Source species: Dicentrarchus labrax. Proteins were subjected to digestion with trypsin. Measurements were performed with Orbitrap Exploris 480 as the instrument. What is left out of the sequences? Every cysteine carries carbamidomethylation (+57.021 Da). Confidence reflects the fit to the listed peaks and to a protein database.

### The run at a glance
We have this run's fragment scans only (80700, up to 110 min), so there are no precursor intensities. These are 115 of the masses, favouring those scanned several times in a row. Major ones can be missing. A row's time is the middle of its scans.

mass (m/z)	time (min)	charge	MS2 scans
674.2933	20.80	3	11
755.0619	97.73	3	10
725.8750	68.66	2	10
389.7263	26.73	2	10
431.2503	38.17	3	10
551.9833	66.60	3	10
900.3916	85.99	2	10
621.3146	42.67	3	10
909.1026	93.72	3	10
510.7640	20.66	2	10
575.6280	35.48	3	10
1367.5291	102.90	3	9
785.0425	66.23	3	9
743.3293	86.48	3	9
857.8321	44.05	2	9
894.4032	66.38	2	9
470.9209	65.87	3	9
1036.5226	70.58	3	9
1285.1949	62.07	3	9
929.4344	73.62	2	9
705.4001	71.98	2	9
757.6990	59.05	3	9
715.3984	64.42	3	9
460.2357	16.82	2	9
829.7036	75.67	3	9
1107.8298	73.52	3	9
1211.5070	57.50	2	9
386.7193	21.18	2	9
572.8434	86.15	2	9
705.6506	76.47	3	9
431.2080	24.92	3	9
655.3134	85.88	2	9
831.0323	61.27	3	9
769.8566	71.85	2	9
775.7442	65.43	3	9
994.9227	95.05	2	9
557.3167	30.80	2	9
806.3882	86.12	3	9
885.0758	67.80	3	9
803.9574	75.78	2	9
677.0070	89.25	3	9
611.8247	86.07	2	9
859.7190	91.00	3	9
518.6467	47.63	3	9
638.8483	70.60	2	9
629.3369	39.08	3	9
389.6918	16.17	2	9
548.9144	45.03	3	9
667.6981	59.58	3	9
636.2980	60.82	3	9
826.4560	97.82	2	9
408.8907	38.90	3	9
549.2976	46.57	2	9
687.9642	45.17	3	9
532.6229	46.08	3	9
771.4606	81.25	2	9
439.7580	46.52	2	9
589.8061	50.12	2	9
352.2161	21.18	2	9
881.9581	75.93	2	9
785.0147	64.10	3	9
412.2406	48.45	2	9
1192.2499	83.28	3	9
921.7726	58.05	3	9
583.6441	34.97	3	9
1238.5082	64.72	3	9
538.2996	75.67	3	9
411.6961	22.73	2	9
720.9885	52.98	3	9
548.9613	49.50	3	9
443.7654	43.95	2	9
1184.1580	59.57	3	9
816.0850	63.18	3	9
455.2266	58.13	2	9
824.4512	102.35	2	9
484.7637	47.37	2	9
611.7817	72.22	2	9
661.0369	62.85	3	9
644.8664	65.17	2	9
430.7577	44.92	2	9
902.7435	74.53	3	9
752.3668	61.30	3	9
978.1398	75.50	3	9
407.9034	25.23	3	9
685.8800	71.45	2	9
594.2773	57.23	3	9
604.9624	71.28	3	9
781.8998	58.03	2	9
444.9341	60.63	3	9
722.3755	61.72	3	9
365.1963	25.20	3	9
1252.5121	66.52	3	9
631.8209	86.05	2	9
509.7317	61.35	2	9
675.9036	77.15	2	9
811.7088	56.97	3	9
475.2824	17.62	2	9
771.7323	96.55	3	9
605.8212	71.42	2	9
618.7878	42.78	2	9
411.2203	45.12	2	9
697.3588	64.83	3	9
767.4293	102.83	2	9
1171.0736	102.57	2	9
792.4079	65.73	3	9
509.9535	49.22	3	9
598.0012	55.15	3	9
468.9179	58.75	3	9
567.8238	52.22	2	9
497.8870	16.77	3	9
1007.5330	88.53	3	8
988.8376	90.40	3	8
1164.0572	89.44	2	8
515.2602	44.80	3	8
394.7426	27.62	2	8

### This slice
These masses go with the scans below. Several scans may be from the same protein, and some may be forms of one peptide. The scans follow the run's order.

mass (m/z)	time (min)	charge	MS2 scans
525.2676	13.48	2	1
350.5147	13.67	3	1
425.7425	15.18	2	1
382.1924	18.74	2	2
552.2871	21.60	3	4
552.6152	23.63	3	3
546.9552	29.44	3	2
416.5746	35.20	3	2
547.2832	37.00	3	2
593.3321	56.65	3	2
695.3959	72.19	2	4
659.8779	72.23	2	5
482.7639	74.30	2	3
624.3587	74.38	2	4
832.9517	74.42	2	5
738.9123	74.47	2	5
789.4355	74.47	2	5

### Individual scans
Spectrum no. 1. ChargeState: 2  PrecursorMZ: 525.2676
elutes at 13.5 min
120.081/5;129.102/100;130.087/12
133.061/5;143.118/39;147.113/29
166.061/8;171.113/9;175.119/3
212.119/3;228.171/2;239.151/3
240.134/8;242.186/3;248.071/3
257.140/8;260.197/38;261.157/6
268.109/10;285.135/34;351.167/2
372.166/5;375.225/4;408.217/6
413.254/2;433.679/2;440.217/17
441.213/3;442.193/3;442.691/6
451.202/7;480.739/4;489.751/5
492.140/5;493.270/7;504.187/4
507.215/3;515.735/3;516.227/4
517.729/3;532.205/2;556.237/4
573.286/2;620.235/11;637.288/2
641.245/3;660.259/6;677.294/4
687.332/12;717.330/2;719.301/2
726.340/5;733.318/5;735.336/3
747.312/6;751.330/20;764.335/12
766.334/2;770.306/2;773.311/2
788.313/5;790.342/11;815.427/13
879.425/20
Peptide matches:
- AVKNM[Oxidation]DDIK: secure, 99%
Annotation: {"y(1)-H2O": 129.102, "a(2)": 143.118, "y(2)": 260.197, "y(1)": 147.113, "y(6)": 751.330, "y(7)": 879.425, "y(7)++": 440.217, "y(7)-CH4SO": 815.427, "y(6)-CH4SO": 687.332, "y(1)-NH3": 130.087, "b(7)": 790.342, "b(2)": 171.113, "prec-CH4SO++": 493.270, "y(7)-CH4SO++": 408.217, "y(8)++": 489.751, "b(7)-CH4SO": 726.340, "y(6)-H2O": 733.318, "internal-NM[Oxidation]DD": 492.140, "y(3)": 375.225, "y(2)-H2O": 242.186, "b(4)": 413.254, "y(5)": 637.288, "y(5)-CH4SO": 573.286, "b(7)-NH3": 773.311}

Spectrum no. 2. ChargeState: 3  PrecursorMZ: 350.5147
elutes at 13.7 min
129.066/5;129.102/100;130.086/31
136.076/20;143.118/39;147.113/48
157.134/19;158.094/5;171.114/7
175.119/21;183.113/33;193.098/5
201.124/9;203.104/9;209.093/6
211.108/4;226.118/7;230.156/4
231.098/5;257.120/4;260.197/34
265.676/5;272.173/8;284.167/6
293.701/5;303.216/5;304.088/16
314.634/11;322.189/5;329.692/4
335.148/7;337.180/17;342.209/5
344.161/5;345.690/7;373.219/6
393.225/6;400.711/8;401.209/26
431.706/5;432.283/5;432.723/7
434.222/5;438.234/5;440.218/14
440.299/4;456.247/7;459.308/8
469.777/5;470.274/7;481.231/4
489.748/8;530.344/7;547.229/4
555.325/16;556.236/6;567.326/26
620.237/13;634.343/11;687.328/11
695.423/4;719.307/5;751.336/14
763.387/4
The same neutral mass as scan 1, in a different charge state and at about the same time. Shared peaks include that scan's b(2), y(1), y(2), y(6), y(7)++ and y(8)++.
Peptide matches:
- AVKNM[Oxidation]DDIK: secure, 99%
Annotation: {"y(1)-H2O": 129.102, "y(1)": 147.113, "a(2)": 143.118, "y(2)": 260.197, "y(1)-NH3": 130.086, "y(7)++": 440.218, "y(6)": 751.336, "y(6)-CH4SO": 687.328, "y(8)++": 489.748, "b(2)": 171.114, "y(7)-NH3++": 431.706}

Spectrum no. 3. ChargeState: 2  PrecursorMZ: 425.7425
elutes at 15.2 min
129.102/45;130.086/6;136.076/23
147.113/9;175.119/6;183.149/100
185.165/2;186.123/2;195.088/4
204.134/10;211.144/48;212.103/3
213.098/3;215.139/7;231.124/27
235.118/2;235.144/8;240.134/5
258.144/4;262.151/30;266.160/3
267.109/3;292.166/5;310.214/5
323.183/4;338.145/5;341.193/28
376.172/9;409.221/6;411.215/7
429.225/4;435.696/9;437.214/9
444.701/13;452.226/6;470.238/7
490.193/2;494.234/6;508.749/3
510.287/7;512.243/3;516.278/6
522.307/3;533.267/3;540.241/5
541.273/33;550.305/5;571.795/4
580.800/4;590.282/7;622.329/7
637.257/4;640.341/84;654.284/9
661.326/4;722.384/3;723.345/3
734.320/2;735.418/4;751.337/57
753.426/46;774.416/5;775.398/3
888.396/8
Peptide matches:
- PLVAEHGK: secure, 99%
Annotation: {"a(2)": 183.149, "y(6)": 640.341, "b(2)": 211.144, "y(7)": 753.426, "y(1)-H2O": 129.102, "y(5)": 541.273, "y(3)": 341.193, "y(2)": 204.134, "y(1)": 147.113, "internal-VAEH": 437.214, "y(6)-H2O": 622.329, "y(4)": 470.238, "b(5)": 510.287, "y(4)-H2O": 452.226, "y(1)-NH3": 130.086, "internal-AEH": 338.145, "b(3)": 310.214, "y(7)-H2O": 735.418, "internal-HG": 195.088, "y(3)-H2O": 323.183, "internal-EH": 267.109, "y(2)-H2O": 186.123}

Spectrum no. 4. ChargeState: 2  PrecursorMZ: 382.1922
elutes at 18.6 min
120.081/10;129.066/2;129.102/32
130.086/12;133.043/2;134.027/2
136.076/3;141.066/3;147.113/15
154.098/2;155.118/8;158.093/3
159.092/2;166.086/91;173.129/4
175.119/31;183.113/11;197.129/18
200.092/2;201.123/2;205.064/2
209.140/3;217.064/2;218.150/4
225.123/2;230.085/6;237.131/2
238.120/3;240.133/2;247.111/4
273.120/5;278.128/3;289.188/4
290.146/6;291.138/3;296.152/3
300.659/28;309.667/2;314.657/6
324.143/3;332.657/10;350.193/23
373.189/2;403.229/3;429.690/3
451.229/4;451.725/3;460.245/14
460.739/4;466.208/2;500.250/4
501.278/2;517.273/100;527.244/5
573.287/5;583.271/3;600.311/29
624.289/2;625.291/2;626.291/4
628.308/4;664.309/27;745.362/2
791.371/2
Peptide matches:
- VM[Oxidation]GGLDR: secure, 99%
Annotation: {"y(5)": 517.273, "y(1)": 175.119, "y(6)-CH4SO": 600.311, "y(6)-CH4SO++": 300.659, "y(6)": 664.309, "prec-CH4SO++": 350.193, "b(2)-CH4SO": 183.113, "y(6)++": 332.657, "y(2)": 290.146, "y(2)-NH3": 273.120, "b(2)": 247.111, "y(5)-NH3": 500.250, "y(6)-NH3++": 324.143, "y(3)": 403.229, "y(1)-NH3": 158.093, "prec-H2O++": 373.189, "b(3)-CH4SO": 240.133}

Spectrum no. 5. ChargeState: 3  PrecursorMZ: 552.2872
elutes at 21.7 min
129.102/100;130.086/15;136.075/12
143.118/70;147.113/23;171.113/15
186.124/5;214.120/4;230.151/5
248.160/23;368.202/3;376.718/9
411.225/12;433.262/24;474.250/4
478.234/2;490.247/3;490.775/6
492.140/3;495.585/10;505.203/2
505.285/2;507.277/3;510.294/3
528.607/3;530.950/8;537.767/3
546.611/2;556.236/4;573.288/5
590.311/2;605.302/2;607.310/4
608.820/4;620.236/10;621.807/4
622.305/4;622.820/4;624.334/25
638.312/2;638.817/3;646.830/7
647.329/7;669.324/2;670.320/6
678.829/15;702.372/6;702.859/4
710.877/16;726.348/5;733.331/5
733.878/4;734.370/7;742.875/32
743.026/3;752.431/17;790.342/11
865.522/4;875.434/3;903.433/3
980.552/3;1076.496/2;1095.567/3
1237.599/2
Relative to scan 2, the neutral mass is about 605.32 Da heavier. Recurring here: scan 2's b(2) and y(1). Shifted by that mass, divided by the ion's charge: scan 2's y(2) to 865.522 (y(7) here), y(7)++ to 742.875 (y(12)++ here).
Peptide matches:
- AVKNM[Oxidation]DDIKNVYTK: secure, 99%
Annotation: {"y(1)-H2O": 129.102, "a(2)": 143.118, "y(12)++": 742.875, "y(5)": 624.334, "y(7)++": 433.262, "y(2)": 248.160, "y(1)": 147.113, "y(6)": 752.431, "y(12)-CH4SO++": 710.877, "b(2)": 171.113, "y(11)++": 678.829, "y(1)-NH3": 130.086, "y(3)": 411.225, "Y immonium": 136.075, "b(7)": 790.342, "y(12)+++": 495.585, "y(6)++": 376.718, "y(12)-NH3++": 734.370, "y(11)-CH4SO++ iso1": 647.329, "y(11)-CH4SO++": 646.830, "y(11)-NH3++": 670.320, "y(8)++": 490.775, "b(10)++": 573.288, "b(7)-CH4SO": 726.348, "y(2)-H2O": 230.151, "internal-NV-CO": 186.124, "y(10)++ iso1": 622.305, "y(10)++": 621.807, "internal-NV": 214.120, "b(11)++": 622.820, "y(12)-H2O++": 733.878, "y(7)": 865.522, "y(5)-NH3": 607.310, "y(13)+++": 528.607, "y(4)": 510.294, "y(6)-NH3++": 368.202, "y(8)": 980.552, "y(9)": 1095.567, "internal-NM[Oxidation]DD": 492.140, "b(8)": 903.433, "a(8)": 875.434, "prec-NH3+++": 546.611, "internal-NVYT": 478.234}

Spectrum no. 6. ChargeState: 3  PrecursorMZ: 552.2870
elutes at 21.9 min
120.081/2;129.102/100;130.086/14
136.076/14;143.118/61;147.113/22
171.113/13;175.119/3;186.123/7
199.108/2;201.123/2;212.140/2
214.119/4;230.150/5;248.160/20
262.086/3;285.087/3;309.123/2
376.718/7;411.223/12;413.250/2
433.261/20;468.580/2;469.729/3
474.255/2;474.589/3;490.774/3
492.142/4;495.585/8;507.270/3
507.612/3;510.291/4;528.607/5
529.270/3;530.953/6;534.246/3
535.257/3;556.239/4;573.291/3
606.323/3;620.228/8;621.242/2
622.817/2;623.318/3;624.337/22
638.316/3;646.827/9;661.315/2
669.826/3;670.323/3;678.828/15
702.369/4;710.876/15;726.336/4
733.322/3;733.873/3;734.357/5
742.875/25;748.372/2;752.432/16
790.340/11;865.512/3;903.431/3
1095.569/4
Same precursor as scan 5 and at about the same time. Shared peaks include that scan's y(7), y(7)++, y(8)++, y(9), y(11)++, y(12)++, y(12)+++ and y(13)+++.
Peptide matches:
- AVKNM[Oxidation]DDIKNVYTK: secure, 99%
Annotation: {"y(1)-H2O": 129.102, "a(2)": 143.118, "y(12)++": 742.875, "y(1)": 147.113, "y(5)": 624.337, "y(7)++": 433.261, "y(2)": 248.160, "y(6)": 752.432, "y(11)++": 678.828, "y(12)-CH4SO++": 710.876, "y(1)-NH3": 130.086, "Y immonium": 136.076, "b(2)": 171.113, "y(3)": 411.223, "b(7)": 790.340, "y(11)-CH4SO++": 646.827, "y(12)+++": 495.585, "y(6)++": 376.718, "internal-NV-CO": 186.123, "prec-CH4SO+++": 530.953, "y(2)-H2O": 230.150, "y(13)+++": 528.607, "y(12)-NH3++": 734.357, "b(7)-CH4SO": 726.336, "y(4)": 510.291, "internal-NM[Oxidation]DD": 492.142, "y(9)": 1095.569, "internal-NV": 214.119, "y(8)++": 490.774, "y(7)": 865.512, "b(10)++": 573.291, "b(8)": 903.431, "y(11)-H2O++ iso1": 670.323, "y(5)-H2O": 606.323, "b(11)++ iso1": 623.318, "y(12)-H2O++": 733.873, "y(11)-H2O++": 669.826, "internal-NM[Oxidation]": 262.086, "b(11)++": 622.817, "b(4)": 413.250}

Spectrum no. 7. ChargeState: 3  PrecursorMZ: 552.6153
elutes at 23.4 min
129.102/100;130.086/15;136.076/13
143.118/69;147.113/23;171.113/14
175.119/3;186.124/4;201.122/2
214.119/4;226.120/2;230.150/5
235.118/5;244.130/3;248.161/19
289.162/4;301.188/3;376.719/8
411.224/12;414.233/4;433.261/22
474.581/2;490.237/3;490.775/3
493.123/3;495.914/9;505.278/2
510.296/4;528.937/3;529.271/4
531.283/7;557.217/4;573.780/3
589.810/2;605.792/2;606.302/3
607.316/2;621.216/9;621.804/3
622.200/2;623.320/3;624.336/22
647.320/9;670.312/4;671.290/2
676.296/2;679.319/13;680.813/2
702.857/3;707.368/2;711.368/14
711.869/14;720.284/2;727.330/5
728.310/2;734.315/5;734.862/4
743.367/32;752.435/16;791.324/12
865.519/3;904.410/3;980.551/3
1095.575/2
Compared with scan 5, this peptide measures about 0.98 Da heavier. The peaks in common include scan 5's y(6), y(6)++, y(7), y(7)++, y(8), y(8)++, y(9) and y(10)++. Moved by the same mass, divided by the ion's charge: that scan's b(7) to 791.324, b(8) to 904.410, b(10)++ to 573.780, y(11)++ to 679.319, y(12)++ to 743.367.
Peptide matches:
- AVKN[Deamidated]M[Oxidation]DDIKNVYTK: secure, 99%
Annotation: {"y(1)-H2O": 129.102, "a(2)": 143.118, "y(12)++": 743.367, "y(1)": 147.113, "y(7)++": 433.261, "y(5)": 624.336, "y(2)": 248.161, "y(6)": 752.435, "y(1)-NH3": 130.086, "y(12)-CH4SO++ iso1": 711.869, "y(12)-CH4SO++": 711.368, "b(2)": 171.113, "Y immonium": 136.076, "y(11)++": 679.319, "b(7)": 791.324, "y(3)": 411.224, "y(11)-CH4SO++": 647.320, "y(12)+++": 495.914, "y(6)++": 376.719, "prec-CH4SO+++": 531.283, "y(2)-H2O": 230.150, "b(7)-CH4SO": 727.330, "y(4)": 510.296, "y(11)-H2O++": 670.312, "internal-NV-CO": 186.124, "internal-NV": 214.119, "b(4)": 414.233, "y(13)+++ iso1": 529.271, "y(8)++": 490.775, "b(8)": 904.410, "b(10)++": 573.780, "y(13)+++": 528.937, "internal-N[Deamidated]M[Oxidation]DD": 493.123, "y(7)": 865.519, "internal-VKN[Deamidated]M[Oxidation]": 490.237, "y(10)++": 621.804, "y(8)": 980.551, "internal-KN[Deamidated]": 244.130, "b(6)": 676.296, "y(9)": 1095.575, "y(5)-NH3": 607.316, "internal-KNVY": 505.278, "y(10)-CH4SO++": 589.810}

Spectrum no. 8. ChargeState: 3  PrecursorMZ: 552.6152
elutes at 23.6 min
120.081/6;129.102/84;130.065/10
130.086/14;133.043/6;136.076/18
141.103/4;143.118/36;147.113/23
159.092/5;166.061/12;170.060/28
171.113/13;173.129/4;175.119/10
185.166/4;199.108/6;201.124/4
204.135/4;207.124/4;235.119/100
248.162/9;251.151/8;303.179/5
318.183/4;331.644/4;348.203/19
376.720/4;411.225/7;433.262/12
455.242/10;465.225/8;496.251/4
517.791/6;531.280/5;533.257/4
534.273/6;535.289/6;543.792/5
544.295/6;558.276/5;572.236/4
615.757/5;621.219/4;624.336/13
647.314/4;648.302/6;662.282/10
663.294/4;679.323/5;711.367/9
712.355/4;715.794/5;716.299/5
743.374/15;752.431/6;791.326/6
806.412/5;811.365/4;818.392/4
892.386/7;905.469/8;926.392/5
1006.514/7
Same precursor as scan 7 and at about the same time. The peaks in common include scan 7's y(2), y(3), y(5), y(6), y(6)++, y(7)++, y(11)++ and y(12)++.
Peptide matches:
- AVKN[Deamidated]M[Oxidation]DDIKNVYTK: probable, 95%
Annotation: {"y(1)-H2O": 129.102, "a(2)": 143.118, "y(1)": 147.113, "Y immonium": 136.076, "y(12)++": 743.374, "y(1)-NH3": 130.086, "b(2)": 171.113, "y(5)": 624.336, "y(7)++": 433.262, "y(12)-CH4SO++": 711.367, "y(2)": 248.162, "y(3)": 411.225, "b(7)": 791.326, "y(6)": 752.431, "b(4)-NH3++": 199.108, "y(11)++": 679.323, "prec-CH4SO+++": 531.280, "y(6)++": 376.720, "b(3)-H2O++": 141.103}

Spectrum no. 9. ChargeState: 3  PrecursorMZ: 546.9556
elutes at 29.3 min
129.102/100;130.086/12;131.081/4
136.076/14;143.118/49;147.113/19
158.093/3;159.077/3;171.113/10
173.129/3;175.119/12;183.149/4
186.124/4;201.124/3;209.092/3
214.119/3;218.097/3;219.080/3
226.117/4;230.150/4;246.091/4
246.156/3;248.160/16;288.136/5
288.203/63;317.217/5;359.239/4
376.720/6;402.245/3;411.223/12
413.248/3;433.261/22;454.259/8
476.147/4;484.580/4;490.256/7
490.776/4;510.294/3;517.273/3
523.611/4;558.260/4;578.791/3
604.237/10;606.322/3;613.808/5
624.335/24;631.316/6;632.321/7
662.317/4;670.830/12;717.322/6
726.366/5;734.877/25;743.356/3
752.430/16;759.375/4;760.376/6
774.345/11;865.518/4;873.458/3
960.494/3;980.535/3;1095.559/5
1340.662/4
Compared with scan 6, the neutral mass is about 15.99 Da lighter. The peaks in common include that scan's y(4), y(5), y(6), y(6)++, y(7), y(7)++, y(8)++ and y(9). Moved by the same mass, divided by the ion's charge: that scan's b(7) to 774.345, y(11)++ to 670.830, y(12)++ to 734.877, y(12)+++ to 490.256.
Peptide matches:
- AVKNMDDIKNVYTK: secure, 99%
Annotation: {"y(1)-H2O": 129.102, "a(2)": 143.118, "y(12)++": 734.877, "y(5)": 624.335, "y(7)++": 433.261, "y(1)": 147.113, "y(6)": 752.430, "y(2)": 248.160, "Y immonium": 136.076, "y(11)++": 670.830, "y(1)-NH3": 130.086, "y(3)": 411.223, "b(7)": 774.345, "b(2)": 171.113, "y(12)+++": 490.256, "y(6)++": 376.720, "y(10)++": 613.808, "y(12)-NH3++": 726.366, "y(9)": 1095.559, "y(11)-NH3++": 662.317, "y(2)-H2O": 230.150, "internal-NMDD": 476.147, "y(11)": 1340.662, "internal-NV-CO": 186.124, "internal-NM": 246.091, "y(8)++": 490.776, "y(7)": 865.518, "y(4)": 510.294, "y(5)-H2O": 606.322, "internal-NV": 214.119, "b(4)": 413.248, "y(8)": 980.535, "internal-NM-CO": 218.097}

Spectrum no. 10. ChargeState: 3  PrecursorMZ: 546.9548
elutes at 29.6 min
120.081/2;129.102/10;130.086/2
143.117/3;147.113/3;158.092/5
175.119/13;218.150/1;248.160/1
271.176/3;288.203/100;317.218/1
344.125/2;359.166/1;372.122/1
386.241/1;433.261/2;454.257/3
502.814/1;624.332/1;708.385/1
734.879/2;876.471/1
Same precursor as scan 9 and at about the same time. Shared peaks include scan 9's y(1), y(2), y(5), y(7)++ and y(12)++.
Peptide matches:
- AVKNMDDIKNVYTK: probable, 90%
Annotation: {"y(1)-H2O": 129.102, "y(1)": 147.113, "a(2)": 143.117, "y(1)-NH3": 130.086, "y(12)++": 734.879, "y(7)++": 433.261, "y(5)": 624.332, "y(2)": 248.160}

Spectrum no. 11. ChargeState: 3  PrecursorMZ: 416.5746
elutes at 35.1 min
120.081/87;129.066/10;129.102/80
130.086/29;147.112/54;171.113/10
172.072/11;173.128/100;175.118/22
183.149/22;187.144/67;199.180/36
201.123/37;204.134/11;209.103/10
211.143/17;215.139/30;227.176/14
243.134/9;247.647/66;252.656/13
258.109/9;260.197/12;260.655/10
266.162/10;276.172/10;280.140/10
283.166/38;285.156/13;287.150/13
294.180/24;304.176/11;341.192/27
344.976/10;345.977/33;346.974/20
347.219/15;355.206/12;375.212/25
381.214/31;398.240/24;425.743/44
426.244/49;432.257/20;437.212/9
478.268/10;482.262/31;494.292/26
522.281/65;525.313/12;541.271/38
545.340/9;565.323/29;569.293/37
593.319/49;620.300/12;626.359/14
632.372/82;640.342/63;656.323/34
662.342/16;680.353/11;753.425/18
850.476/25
Relative to scan 3, this peptide measures about 397.23 Da heavier. Shared peaks include that scan's y(1), y(2), y(3), y(5), y(6) and y(7).
Peptide matches:
- ILGNPLVAEHGK: secure, 99%
Annotation: {"y(1)-H2O": 129.102, "y(6)": 640.342, "y(1)": 147.112, "y(8)++": 425.743, "y(5)": 541.271, "a(2)": 199.180, "b(4)-NH3": 381.214, "y(1)-NH3": 130.086, "y(3)": 341.192, "y(8)": 850.476, "b(4)": 398.240, "y(7)": 753.425, "b(2)": 227.176, "internal-LGN": 285.156, "y(2)": 204.134, "b(5)-NH3": 478.268, "internal-VAEH": 437.212}

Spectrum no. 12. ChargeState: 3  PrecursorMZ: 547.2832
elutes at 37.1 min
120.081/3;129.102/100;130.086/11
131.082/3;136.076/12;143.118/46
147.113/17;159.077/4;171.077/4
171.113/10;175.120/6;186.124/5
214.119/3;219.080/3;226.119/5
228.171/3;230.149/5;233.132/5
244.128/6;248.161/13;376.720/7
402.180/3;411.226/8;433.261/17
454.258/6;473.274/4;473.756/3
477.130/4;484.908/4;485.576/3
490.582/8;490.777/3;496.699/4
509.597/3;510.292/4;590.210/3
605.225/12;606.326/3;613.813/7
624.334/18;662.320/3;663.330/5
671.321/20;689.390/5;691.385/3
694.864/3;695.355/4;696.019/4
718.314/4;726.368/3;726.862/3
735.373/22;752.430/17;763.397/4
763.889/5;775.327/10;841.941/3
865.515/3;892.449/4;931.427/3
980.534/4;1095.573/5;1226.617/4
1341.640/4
Against scan 9, the neutral mass is about 0.98 Da heavier. Recurring here: that scan's y(6), y(6)++, y(7), y(7)++, y(8), y(8)++, y(9) and y(10)++. Moved by the same mass, divided by the ion's charge: scan 9's b(7) to 775.327, y(11) to 1341.640, y(11)++ to 671.321, y(12)++ to 735.373, y(12)+++ to 490.582.
Peptide matches:
- AVKN[Deamidated]MDDIKNVYTK: secure, 99%
Annotation: {"y(1)-H2O": 129.102, "a(2)": 143.118, "y(12)++": 735.373, "y(11)++": 671.321, "y(5)": 624.334, "y(7)++": 433.261, "y(6)": 752.430, "y(1)": 147.113, "y(2)": 248.161, "Y immonium": 136.076, "y(1)-NH3": 130.086, "b(7)": 775.327, "b(2)": 171.113, "y(12)+++": 490.582, "y(3)": 411.226, "y(10)++": 613.813, "y(6)++": 376.720, "internal-KN[Deamidated]": 244.128, "internal-NV-CO": 186.124, "y(9)": 1095.573, "y(2)-H2O": 230.149, "y(10)": 1226.617, "internal-N[Deamidated]MDD": 477.130, "y(4)": 510.292, "y(11)": 1341.640, "y(8)": 980.534, "internal-NV": 214.119, "y(8)++": 490.777, "y(7)": 865.515, "y(12)-NH3++": 726.862, "y(12)-H2O++": 726.368, "y(11)-H2O++": 662.320, "internal-VK": 228.171, "y(5)-H2O": 606.326}

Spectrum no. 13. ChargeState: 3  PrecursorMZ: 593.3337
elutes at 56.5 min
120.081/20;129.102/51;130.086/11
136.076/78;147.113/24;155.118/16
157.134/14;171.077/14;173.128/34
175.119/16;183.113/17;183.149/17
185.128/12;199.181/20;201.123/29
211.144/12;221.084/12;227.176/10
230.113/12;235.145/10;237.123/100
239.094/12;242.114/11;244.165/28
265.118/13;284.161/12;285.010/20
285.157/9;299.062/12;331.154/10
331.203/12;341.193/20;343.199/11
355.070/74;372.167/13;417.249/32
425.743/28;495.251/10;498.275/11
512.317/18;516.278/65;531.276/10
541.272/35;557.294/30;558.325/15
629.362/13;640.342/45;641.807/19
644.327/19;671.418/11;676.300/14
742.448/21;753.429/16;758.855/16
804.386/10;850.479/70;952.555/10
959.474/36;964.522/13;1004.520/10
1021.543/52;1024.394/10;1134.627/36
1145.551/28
Relative to scan 11, this peptide measures about 530.28 Da heavier. Recurring here: that scan's y(1), y(3), y(5), y(6), y(7), y(8) and y(8)++.
Peptide matches:
- LSTSAAILGNPLVAEHGK: secure, 99%
Annotation: {"y(8)": 850.479, "y(10)": 1021.543, "y(1)-H2O": 129.102, "y(6)": 640.342, "y(11)": 1134.627, "y(5)": 541.272, "a(2)": 173.128, "b(2)": 201.123, "y(8)++": 425.743, "y(1)": 147.113, "y(3)": 341.193, "b(2)-H2O": 183.113, "y(7)": 753.429, "y(9)": 964.522, "internal-SAA": 230.113, "b(3)-H2O": 284.161, "internal-SAAI": 343.199, "y(1)-NH3": 130.086, "b(6)": 531.276, "y(10)-NH3": 1004.520, "internal-LGN": 285.157}

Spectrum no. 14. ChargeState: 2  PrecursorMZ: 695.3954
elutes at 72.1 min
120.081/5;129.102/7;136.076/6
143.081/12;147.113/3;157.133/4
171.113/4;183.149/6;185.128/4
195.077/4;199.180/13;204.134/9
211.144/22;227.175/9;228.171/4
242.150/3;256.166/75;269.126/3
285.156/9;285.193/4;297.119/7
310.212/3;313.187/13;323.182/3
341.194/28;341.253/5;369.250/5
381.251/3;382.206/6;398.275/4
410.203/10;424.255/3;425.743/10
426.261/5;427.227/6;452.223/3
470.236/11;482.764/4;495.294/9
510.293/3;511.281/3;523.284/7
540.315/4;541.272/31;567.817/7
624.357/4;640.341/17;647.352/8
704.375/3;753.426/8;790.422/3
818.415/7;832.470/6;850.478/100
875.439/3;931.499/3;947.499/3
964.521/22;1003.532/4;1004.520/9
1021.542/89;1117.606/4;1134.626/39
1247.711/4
Against scan 11, the neutral mass is about 142.07 Da heavier. Shared peaks include scan 11's y(1), y(2), y(3), y(5), y(6), y(7), y(8) and y(8)++. Shifted by that mass: scan 11's b(2) to 369.250 (b(4) here), b(4) to 540.315 (b(6) here).
Peptide matches:
- AAILGNPLVAEHGK: secure, 99%
Annotation: {"y(8)": 850.478, "y(10)": 1021.542, "b(3)": 256.166, "y(11)": 1134.626, "y(5)": 541.272, "y(3)": 341.194, "internal-PL": 211.144, "y(9)": 964.521, "y(6)": 640.341, "internal-IL-CO": 199.180, "b(2)": 143.081, "y(4)": 470.236, "y(8)++": 425.743, "internal-LGN": 285.156, "y(10)-NH3": 1004.520, "internal-IL": 227.175, "y(2)": 204.134, "y(7)": 753.426, "internal-PLVAEH": 647.352, "y(1)-H2O": 129.102, "b(6)-NH3": 523.284, "y(11)++": 567.817, "internal-LGNP": 382.206, "y(8)-H2O": 832.470, "internal-PL-CO": 183.149, "b(4)": 369.250, "a(4)": 341.253, "internal-AI": 185.128, "y(11)-NH3": 1117.606, "internal-AI-CO": 157.133, "b(6)": 540.315, "y(12)": 1247.711, "y(12)++": 624.357, "y(9)++": 482.764, "a(3)": 228.171, "y(10)-H2O": 1003.532, "internal-LG": 171.113, "y(9)-NH3": 947.499, "y(3)-H2O": 323.182, "internal-PLVA": 381.251, "y(4)-H2O": 452.223, "internal-PLVAE": 510.293, "internal-PLV": 310.212, "y(1)": 147.113, "internal-NPLV": 424.255, "internal-GNP": 269.126}

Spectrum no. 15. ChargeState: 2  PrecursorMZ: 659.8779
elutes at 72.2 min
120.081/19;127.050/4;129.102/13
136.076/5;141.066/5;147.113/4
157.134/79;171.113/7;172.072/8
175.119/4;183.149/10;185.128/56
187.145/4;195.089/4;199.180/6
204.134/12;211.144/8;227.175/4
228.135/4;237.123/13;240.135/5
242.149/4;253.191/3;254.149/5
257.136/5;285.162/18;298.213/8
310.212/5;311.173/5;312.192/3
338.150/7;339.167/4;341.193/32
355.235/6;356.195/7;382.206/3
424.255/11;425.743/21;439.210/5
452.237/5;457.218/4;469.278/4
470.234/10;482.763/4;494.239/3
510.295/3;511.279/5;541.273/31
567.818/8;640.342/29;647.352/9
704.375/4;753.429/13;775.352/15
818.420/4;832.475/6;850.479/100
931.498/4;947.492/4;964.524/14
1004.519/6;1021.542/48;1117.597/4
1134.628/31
Relative to scan 14, this peptide measures about 71.04 Da lighter. Recurring here: that scan's y(7), y(8), y(8)++, y(9), y(9)++, y(10), y(11) and y(11)++. Shifted by that mass: scan 14's b(3) to 185.128 (b(2) here), b(4) to 298.213 (b(3) here), b(6) to 469.278 (b(5) here).
Peptide matches:
- AILGNPLVAEHGK: secure, 99%
Annotation: {"y(8)": 850.479, "a(2)": 157.134, "b(2)": 185.128, "y(10)": 1021.542, "y(3)": 341.193, "y(11)": 1134.628, "y(5)": 541.273, "y(6)": 640.342, "y(8)++": 425.743, "y(9)": 964.524, "y(7)": 753.429, "y(1)-H2O": 129.102, "y(2)": 204.134, "internal-NPLV": 424.255, "internal-PL-CO": 183.149, "y(4)": 470.234, "internal-PLVAEH": 647.352, "internal-PL": 211.144, "b(3)": 298.213, "y(11)++": 567.818, "internal-GN": 172.072, "internal-LG": 171.113, "y(10)-NH3": 1004.519, "b(4)": 355.235, "internal-IL-CO": 199.180, "y(8)-H2O": 832.475, "y(10)++": 511.279, "internal-PLV": 310.212, "y(11)-NH3": 1117.597, "internal-IL": 227.175, "y(1)": 147.113, "y(9)++": 482.763, "b(5)": 469.278, "y(9)-NH3": 947.492, "internal-HG": 195.089, "internal-LGNP": 382.206, "internal-PLVAE": 510.295}

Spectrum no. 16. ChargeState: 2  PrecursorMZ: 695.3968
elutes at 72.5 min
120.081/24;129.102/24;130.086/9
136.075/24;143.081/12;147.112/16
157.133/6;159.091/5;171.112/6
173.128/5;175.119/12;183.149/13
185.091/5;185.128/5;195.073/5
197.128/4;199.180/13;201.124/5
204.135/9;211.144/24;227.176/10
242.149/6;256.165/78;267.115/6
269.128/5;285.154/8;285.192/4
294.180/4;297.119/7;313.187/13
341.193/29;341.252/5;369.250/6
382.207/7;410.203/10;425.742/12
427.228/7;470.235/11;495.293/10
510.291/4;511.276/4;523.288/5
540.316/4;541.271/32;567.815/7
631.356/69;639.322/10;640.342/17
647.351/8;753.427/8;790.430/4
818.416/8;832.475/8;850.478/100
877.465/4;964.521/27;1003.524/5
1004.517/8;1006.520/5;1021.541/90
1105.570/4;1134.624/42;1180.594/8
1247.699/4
The same precursor as scan 14 and at about the same time. The peaks in common include scan 14's y(7), y(8), y(8)++, y(9), y(10), y(11), y(11)++ and y(12).
Peptide matches:
- AAILGNPLVAEHGK: secure, 99%
Annotation: {"y(8)": 850.478, "y(10)": 1021.541, "b(3)": 256.165, "y(11)": 1134.624, "y(5)": 541.271, "y(3)": 341.193, "y(9)": 964.521, "internal-PL": 211.144, "y(1)-H2O": 129.102, "y(6)": 640.342, "y(1)": 147.112, "internal-IL-CO": 199.180, "internal-PL-CO": 183.149, "b(2)": 143.081, "y(8)++": 425.742, "y(4)": 470.235, "internal-IL": 227.176, "y(2)": 204.135, "y(1)-NH3": 130.086, "internal-PLVAEH": 647.351, "internal-LGN": 285.154, "y(10)-NH3": 1004.517, "y(7)": 753.427, "y(8)-H2O": 832.475, "y(11)++": 567.815, "internal-LGNP": 382.207, "b(4)": 369.250, "internal-AI-CO": 157.133, "internal-LG": 171.112, "b(6)-NH3": 523.288, "y(10)-H2O": 1003.524, "a(4)": 341.252, "internal-AI": 185.128, "b(6)": 540.316, "internal-PLVAE": 510.291, "y(10)++": 511.276, "y(12)": 1247.699}

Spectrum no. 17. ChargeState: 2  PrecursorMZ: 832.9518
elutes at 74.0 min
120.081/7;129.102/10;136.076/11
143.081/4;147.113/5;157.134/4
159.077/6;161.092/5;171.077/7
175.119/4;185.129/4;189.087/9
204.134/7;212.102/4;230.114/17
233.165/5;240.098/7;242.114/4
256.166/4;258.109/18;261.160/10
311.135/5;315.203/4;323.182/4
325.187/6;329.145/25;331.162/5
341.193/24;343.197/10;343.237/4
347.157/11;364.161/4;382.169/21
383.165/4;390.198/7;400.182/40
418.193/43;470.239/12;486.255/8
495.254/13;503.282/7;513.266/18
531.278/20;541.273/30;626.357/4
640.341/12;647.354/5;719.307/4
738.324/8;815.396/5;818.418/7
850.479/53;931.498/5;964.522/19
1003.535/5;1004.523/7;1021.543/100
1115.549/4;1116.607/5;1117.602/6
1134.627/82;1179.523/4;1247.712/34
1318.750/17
Relative to scan 13, the neutral mass is about 113.09 Da lighter. Recurring here: that scan's y(1), y(3), y(5), y(6), y(8), y(9), y(10) and y(11). Shifted by that mass: that scan's b(6) to 418.193 (b(5) here).
Peptide matches:
- STSAAILGNPLVAEHGK: secure, 99%
Annotation: {"y(10)": 1021.543, "y(11)": 1134.627, "y(8)": 850.479, "b(5)": 418.193, "b(5)-H2O": 400.182, "y(12)": 1247.712, "y(5)": 541.273, "b(4)-H2O": 329.145, "y(3)": 341.193, "b(6)": 531.278, "y(9)": 964.522, "b(6)-H2O": 513.266, "b(3)-H2O": 258.109, "internal-SAA": 230.114, "y(13)": 1318.750, "y(4)": 470.239, "y(6)": 640.341, "b(4)": 347.157, "y(1)-H2O": 129.102, "internal-SAAI": 343.197, "b(2)": 189.087, "y(2)": 204.134, "b(2)-H2O": 171.077, "a(5)": 390.198, "a(6)": 503.282, "y(10)-NH3": 1004.523, "internal-NPL": 325.187, "y(11)-NH3": 1117.602, "internal-SA": 159.077, "y(1)": 147.113, "y(11)-H2O": 1116.607, "a(2)": 161.092, "internal-PLVAEH": 647.354, "internal-TSAA": 331.162, "y(10)-H2O": 1003.535, "internal-AI-CO": 157.134, "b(7)-H2O": 626.357, "internal-AA": 143.081, "y(3)-H2O": 323.182, "internal-AI": 185.129, "internal-NP": 212.102, "internal-AAI": 256.166}

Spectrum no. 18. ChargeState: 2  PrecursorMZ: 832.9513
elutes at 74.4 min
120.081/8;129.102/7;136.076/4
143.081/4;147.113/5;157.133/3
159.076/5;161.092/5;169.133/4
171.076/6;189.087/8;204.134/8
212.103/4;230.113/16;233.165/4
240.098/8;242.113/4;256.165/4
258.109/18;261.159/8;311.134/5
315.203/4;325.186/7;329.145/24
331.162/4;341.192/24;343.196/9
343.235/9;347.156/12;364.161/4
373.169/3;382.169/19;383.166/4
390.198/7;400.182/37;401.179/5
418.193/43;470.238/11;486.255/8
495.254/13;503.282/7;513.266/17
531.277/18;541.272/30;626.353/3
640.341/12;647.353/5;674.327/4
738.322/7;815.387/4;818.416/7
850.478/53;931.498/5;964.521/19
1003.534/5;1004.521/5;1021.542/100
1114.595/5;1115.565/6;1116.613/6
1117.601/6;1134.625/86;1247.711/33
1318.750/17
The same precursor as scan 17 and at about the same time. Recurring here: scan 17's y(5), y(6), y(8), y(9), y(10), y(11), y(12) and y(13).
Peptide matches:
- STSAAILGNPLVAEHGK: secure, 99%
Annotation: {"y(10)": 1021.542, "y(11)": 1134.625, "y(8)": 850.478, "b(5)": 418.193, "b(5)-H2O": 400.182, "y(12)": 1247.711, "y(5)": 541.272, "y(3)": 341.192, "b(4)-H2O": 329.145, "y(9)": 964.521, "b(6)": 531.277, "b(3)-H2O": 258.109, "y(13)": 1318.750, "b(6)-H2O": 513.266, "internal-SAA": 230.113, "y(6)": 640.341, "b(4)": 347.156, "y(4)": 470.238, "internal-SAAI": 343.196, "b(2)": 189.087, "y(2)": 204.134, "a(6)": 503.282, "internal-NPL": 325.186, "a(5)": 390.198, "y(1)-H2O": 129.102, "b(2)-H2O": 171.076, "y(11)-NH3": 1117.601, "y(11)-H2O": 1116.613, "y(10)-NH3": 1004.521, "y(1)": 147.113, "internal-SA": 159.076, "a(2)": 161.092, "y(10)-H2O": 1003.534, "internal-PLVAEH": 647.353, "internal-TSAA": 331.162, "internal-AA": 143.081, "internal-AAI": 256.165, "internal-NP": 212.103, "b(7)-H2O": 626.353}

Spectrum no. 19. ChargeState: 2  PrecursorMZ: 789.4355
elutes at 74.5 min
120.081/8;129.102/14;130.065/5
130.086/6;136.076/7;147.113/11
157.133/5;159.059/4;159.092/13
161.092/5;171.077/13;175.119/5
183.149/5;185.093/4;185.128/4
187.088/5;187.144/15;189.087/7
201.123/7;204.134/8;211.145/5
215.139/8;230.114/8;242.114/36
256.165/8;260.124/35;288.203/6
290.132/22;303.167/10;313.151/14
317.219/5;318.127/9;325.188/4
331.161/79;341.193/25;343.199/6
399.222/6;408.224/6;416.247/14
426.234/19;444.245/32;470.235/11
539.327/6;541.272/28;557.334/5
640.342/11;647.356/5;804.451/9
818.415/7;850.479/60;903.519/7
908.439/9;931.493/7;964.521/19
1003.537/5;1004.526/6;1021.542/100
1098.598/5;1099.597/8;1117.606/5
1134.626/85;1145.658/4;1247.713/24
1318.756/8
Relative to scan 18, the neutral mass is about 87.03 Da lighter. Recurring here: that scan's y(5), y(6), y(8), y(9), y(10), y(11), y(12) and y(13). Shifted by that mass: scan 18's b(4) to 260.124 (b(3) here), b(5) to 331.161 (b(4) here), b(6) to 444.245 (b(5) here).
Peptide matches:
- TSAAILGNPLVAEHGK: secure, 99%
Annotation: {"y(10)": 1021.542, "y(11)": 1134.626, "b(4)": 331.161, "y(8)": 850.479, "b(3)-H2O": 242.114, "b(3)": 260.124, "b(5)": 444.245, "y(5)": 541.272, "y(3)": 341.193, "y(12)": 1247.713, "y(9)": 964.521, "b(5)-H2O": 426.234, "b(4)-H2O": 313.151, "y(1)-H2O": 129.102, "b(2)-H2O": 171.077, "y(4)": 470.235, "y(6)": 640.342, "y(1)": 147.113, "a(4)": 303.167, "y(13)": 1318.756, "y(2)": 204.134, "internal-AAI": 256.165, "internal-SAA": 230.114, "b(2)": 189.087, "y(10)-NH3": 1004.526, "internal-SAAI": 343.199, "y(1)-NH3": 130.086, "internal-PL": 211.145, "b(6)": 557.334, "y(11)-NH3": 1117.606, "internal-PLVAEH": 647.356, "internal-AI-CO": 157.133, "a(2)": 161.092, "internal-PL-CO": 183.149, "y(10)-H2O": 1003.537, "internal-NPL": 325.188, "internal-AI": 185.128}

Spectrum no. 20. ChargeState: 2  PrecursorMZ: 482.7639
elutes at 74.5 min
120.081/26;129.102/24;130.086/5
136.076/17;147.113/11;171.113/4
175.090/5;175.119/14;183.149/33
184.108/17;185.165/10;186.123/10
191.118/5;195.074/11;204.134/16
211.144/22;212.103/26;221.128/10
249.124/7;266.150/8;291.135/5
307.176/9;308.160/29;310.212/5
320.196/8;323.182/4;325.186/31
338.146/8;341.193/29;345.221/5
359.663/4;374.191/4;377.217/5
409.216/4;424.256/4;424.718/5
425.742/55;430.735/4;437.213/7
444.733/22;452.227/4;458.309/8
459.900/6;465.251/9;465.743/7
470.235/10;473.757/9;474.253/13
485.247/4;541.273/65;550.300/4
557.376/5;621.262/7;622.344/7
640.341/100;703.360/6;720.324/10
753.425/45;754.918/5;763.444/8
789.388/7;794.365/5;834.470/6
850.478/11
Relative to scan 3, this peptide measures about 114.04 Da heavier. Shared peaks include scan 3's y(1), y(2), y(3), y(4), y(5), y(6) and y(7). Shifted by that mass: that scan's b(2) to 325.186 (b(3) here), b(3) to 424.256 (b(4) here).
Peptide matches:
- NPLVAEHGK: secure, 99%
Annotation: {"y(6)": 640.341, "y(5)": 541.273, "y(8)++": 425.742, "y(7)": 753.425, "internal-PL-CO": 183.149, "b(3)": 325.186, "b(3)-NH3": 308.160, "y(3)": 341.193, "b(2)": 212.103, "y(1)-H2O": 129.102, "internal-PL": 211.144, "a(2)": 184.108, "y(2)": 204.134, "prec-NH3++": 474.253, "b(2)-NH3": 195.074, "y(8)": 850.478, "y(1)": 147.113, "y(2)-H2O": 186.123, "y(4)": 470.235, "b(3)-H2O": 307.176, "prec-H2O++": 473.757, "internal-AEH": 338.146, "internal-VAEH": 437.213, "internal-PLV": 310.212, "y(1)-NH3": 130.086, "y(7)++": 377.217, "y(4)-H2O": 452.227, "y(3)-H2O": 323.182, "b(4)": 424.256, "internal-VA": 171.113}

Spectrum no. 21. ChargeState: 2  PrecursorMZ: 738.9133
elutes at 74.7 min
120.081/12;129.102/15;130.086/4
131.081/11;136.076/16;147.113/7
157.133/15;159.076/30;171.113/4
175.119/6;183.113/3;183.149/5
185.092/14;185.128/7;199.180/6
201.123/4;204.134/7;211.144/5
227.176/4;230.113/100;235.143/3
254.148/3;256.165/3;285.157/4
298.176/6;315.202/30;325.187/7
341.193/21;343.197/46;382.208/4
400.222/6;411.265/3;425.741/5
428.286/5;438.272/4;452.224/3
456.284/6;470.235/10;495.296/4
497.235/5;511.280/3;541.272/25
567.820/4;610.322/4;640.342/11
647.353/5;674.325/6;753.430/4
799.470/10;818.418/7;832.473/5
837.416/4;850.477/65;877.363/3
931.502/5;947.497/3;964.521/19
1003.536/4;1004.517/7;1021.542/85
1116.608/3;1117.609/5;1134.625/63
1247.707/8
Compared with scan 16, the neutral mass is about 87.03 Da heavier. Recurring here: that scan's y(8), y(8)++, y(9), y(10), y(10)++, y(11), y(11)++ and y(12). Moved by the same mass: that scan's b(2) to 230.113 (b(3) here), b(3) to 343.197 (b(4) here), b(4) to 456.284 (b(5) here).
Peptide matches:
- SAAILGNPLVAEHGK: secure, 99%
Annotation: {"b(3)": 230.113, "y(10)": 1021.542, "y(8)": 850.477, "y(11)": 1134.625, "b(4)": 343.197, "b(2)": 159.076, "a(4)": 315.202, "y(5)": 541.272, "y(3)": 341.193, "y(9)": 964.521, "y(1)-H2O": 129.102, "internal-AI-CO": 157.133, "a(2)": 131.081, "y(6)": 640.342, "y(4)": 470.235, "y(12)": 1247.707, "y(2)": 204.134, "y(1)": 147.113, "internal-AI": 185.128, "b(4)-H2O": 325.187, "y(10)-NH3": 1004.517, "b(5)": 456.284, "internal-IL-CO": 199.180, "internal-PLVAEH": 647.353, "internal-PL-CO": 183.149, "y(8)++": 425.741, "y(8)-H2O": 832.473, "internal-PL": 211.144, "a(5)": 428.286, "y(11)-NH3": 1117.609, "internal-IL": 227.176, "b(7)-NH3": 610.322, "internal-LGN": 285.157, "y(11)++": 567.820, "y(1)-NH3": 130.086, "y(10)-H2O": 1003.536, "b(6)-H2O": 495.296, "y(7)": 753.430, "internal-LGNP": 382.208, "internal-LG": 171.113, "b(5)-H2O": 438.272, "internal-AAI": 256.165, "y(9)-NH3": 947.497, "y(4)-H2O": 452.224, "y(11)-H2O": 1116.608, "y(10)++": 511.280}

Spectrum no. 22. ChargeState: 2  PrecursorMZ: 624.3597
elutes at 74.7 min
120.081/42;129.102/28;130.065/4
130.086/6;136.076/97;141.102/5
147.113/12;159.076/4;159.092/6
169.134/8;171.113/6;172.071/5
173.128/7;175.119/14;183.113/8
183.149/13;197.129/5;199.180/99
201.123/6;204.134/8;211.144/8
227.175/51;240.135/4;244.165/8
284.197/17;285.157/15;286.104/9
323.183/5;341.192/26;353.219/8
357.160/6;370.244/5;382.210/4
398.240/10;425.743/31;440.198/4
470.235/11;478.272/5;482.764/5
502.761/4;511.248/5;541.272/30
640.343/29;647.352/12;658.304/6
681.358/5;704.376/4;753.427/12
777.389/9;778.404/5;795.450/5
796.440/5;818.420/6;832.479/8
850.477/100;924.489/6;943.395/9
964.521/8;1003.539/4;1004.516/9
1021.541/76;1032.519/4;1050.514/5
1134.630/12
Same neutral mass as scan 11, at another charge, but 40 min later. The peaks in common include that scan's y(1), y(2), y(3), y(5), y(6), y(7), y(8) and y(8)++.
Peptide matches:
- ILGNPLVAEHGK: secure, 99%
Annotation: {"y(8)": 850.477, "a(2)": 199.180, "y(10)": 1021.541, "b(2)": 227.175, "y(8)++": 425.743, "y(5)": 541.272, "y(6)": 640.343, "y(1)-H2O": 129.102, "y(3)": 341.192, "b(3)": 284.197, "internal-LGN": 285.157, "internal-PL-CO": 183.149, "y(11)": 1134.630, "y(7)": 753.427, "internal-PLVAEH": 647.352, "y(1)": 147.113, "y(4)": 470.235, "b(4)": 398.240, "y(10)-NH3": 1004.516, "internal-PL": 211.144, "y(2)": 204.134, "y(9)": 964.521, "internal-LG": 171.113, "y(1)-NH3": 130.086, "a(4)": 370.244, "y(3)-H2O": 323.183, "y(9)++": 482.764, "internal-GN": 172.071, "y(10)-H2O": 1003.539, "internal-LGNP": 382.210, "y(10)-NH3++": 502.761}

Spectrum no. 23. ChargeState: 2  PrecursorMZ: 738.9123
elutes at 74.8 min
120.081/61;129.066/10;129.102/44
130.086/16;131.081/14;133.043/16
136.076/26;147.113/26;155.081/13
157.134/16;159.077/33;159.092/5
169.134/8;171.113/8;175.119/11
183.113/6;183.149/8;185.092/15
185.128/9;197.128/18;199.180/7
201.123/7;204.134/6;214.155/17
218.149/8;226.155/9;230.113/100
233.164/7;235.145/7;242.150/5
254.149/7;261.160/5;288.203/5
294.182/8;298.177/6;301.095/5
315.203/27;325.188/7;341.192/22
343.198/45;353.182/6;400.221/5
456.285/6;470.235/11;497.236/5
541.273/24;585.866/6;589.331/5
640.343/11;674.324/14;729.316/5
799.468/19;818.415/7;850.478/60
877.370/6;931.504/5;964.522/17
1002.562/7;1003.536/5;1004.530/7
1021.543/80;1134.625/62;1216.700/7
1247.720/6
Same precursor as scan 21 and at about the same time. Shared peaks include that scan's y(4), y(5), y(6), y(8), y(9), y(10), y(11) and y(12).
Peptide matches:
- SAAILGNPLVAEHGK: secure, 99%
Annotation: {"b(3)": 230.113, "y(10)": 1021.543, "y(11)": 1134.625, "y(8)": 850.478, "b(4)": 343.198, "y(1)-H2O": 129.102, "b(2)": 159.077, "a(4)": 315.203, "y(1)": 147.113, "y(5)": 541.273, "y(3)": 341.192, "y(9)": 964.522, "y(1)-NH3": 130.086, "internal-AI-CO": 157.134, "a(2)": 131.081, "y(6)": 640.343, "y(4)": 470.235, "internal-AI": 185.128, "internal-LG": 171.113, "b(4)-H2O": 325.188, "y(2)": 204.134, "y(12)": 1247.720, "b(5)": 456.285, "y(10)-H2O": 1003.536}

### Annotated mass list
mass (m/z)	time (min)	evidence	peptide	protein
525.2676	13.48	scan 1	AVKNM[Oxidation]DDIK	hbba1
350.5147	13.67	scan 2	AVKNM[Oxidation]DDIK	hbba1
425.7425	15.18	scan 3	PLVAEHGK	hbba1
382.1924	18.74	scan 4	VM[Oxidation]GGLDR	hbba1
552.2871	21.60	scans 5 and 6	AVKNM[Oxidation]DDIKNVYTK	hbba1
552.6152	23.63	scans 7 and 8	AVKN[Deamidated]M[Oxidation]DDIKNVYTK	hbba1
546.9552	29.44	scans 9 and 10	AVKNMDDIKNVYTK	hbba1
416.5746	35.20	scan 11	ILGNPLVAEHGK	hbba1
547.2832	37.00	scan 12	AVKN[Deamidated]MDDIKNVYTK	hbba1
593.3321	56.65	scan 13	LSTSAAILGNPLVAEHGK	hbba1
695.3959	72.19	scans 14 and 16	AAILGNPLVAEHGK	hbba1
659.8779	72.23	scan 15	AILGNPLVAEHGK	hbba1
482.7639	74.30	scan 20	NPLVAEHGK	hbba1
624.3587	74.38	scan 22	ILGNPLVAEHGK	hbba1
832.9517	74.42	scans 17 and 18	STSAAILGNPLVAEHGK	hbba1
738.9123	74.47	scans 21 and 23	SAAILGNPLVAEHGK	hbba1
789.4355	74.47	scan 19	TSAAILGNPLVAEHGK	hbba1

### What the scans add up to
- Scans 1, 2, 3, 4, 5, 6, 7, 8, 9, 10, 11, 12, 13, 14, 15, 16, 17, 18, 19, 20, 21, 22 and 23: 12 peptides of Ba1 globin, like (hbba1, A0A8C4DPK7). These scans cover residues 49-66 and 68-88 of its 175 residues.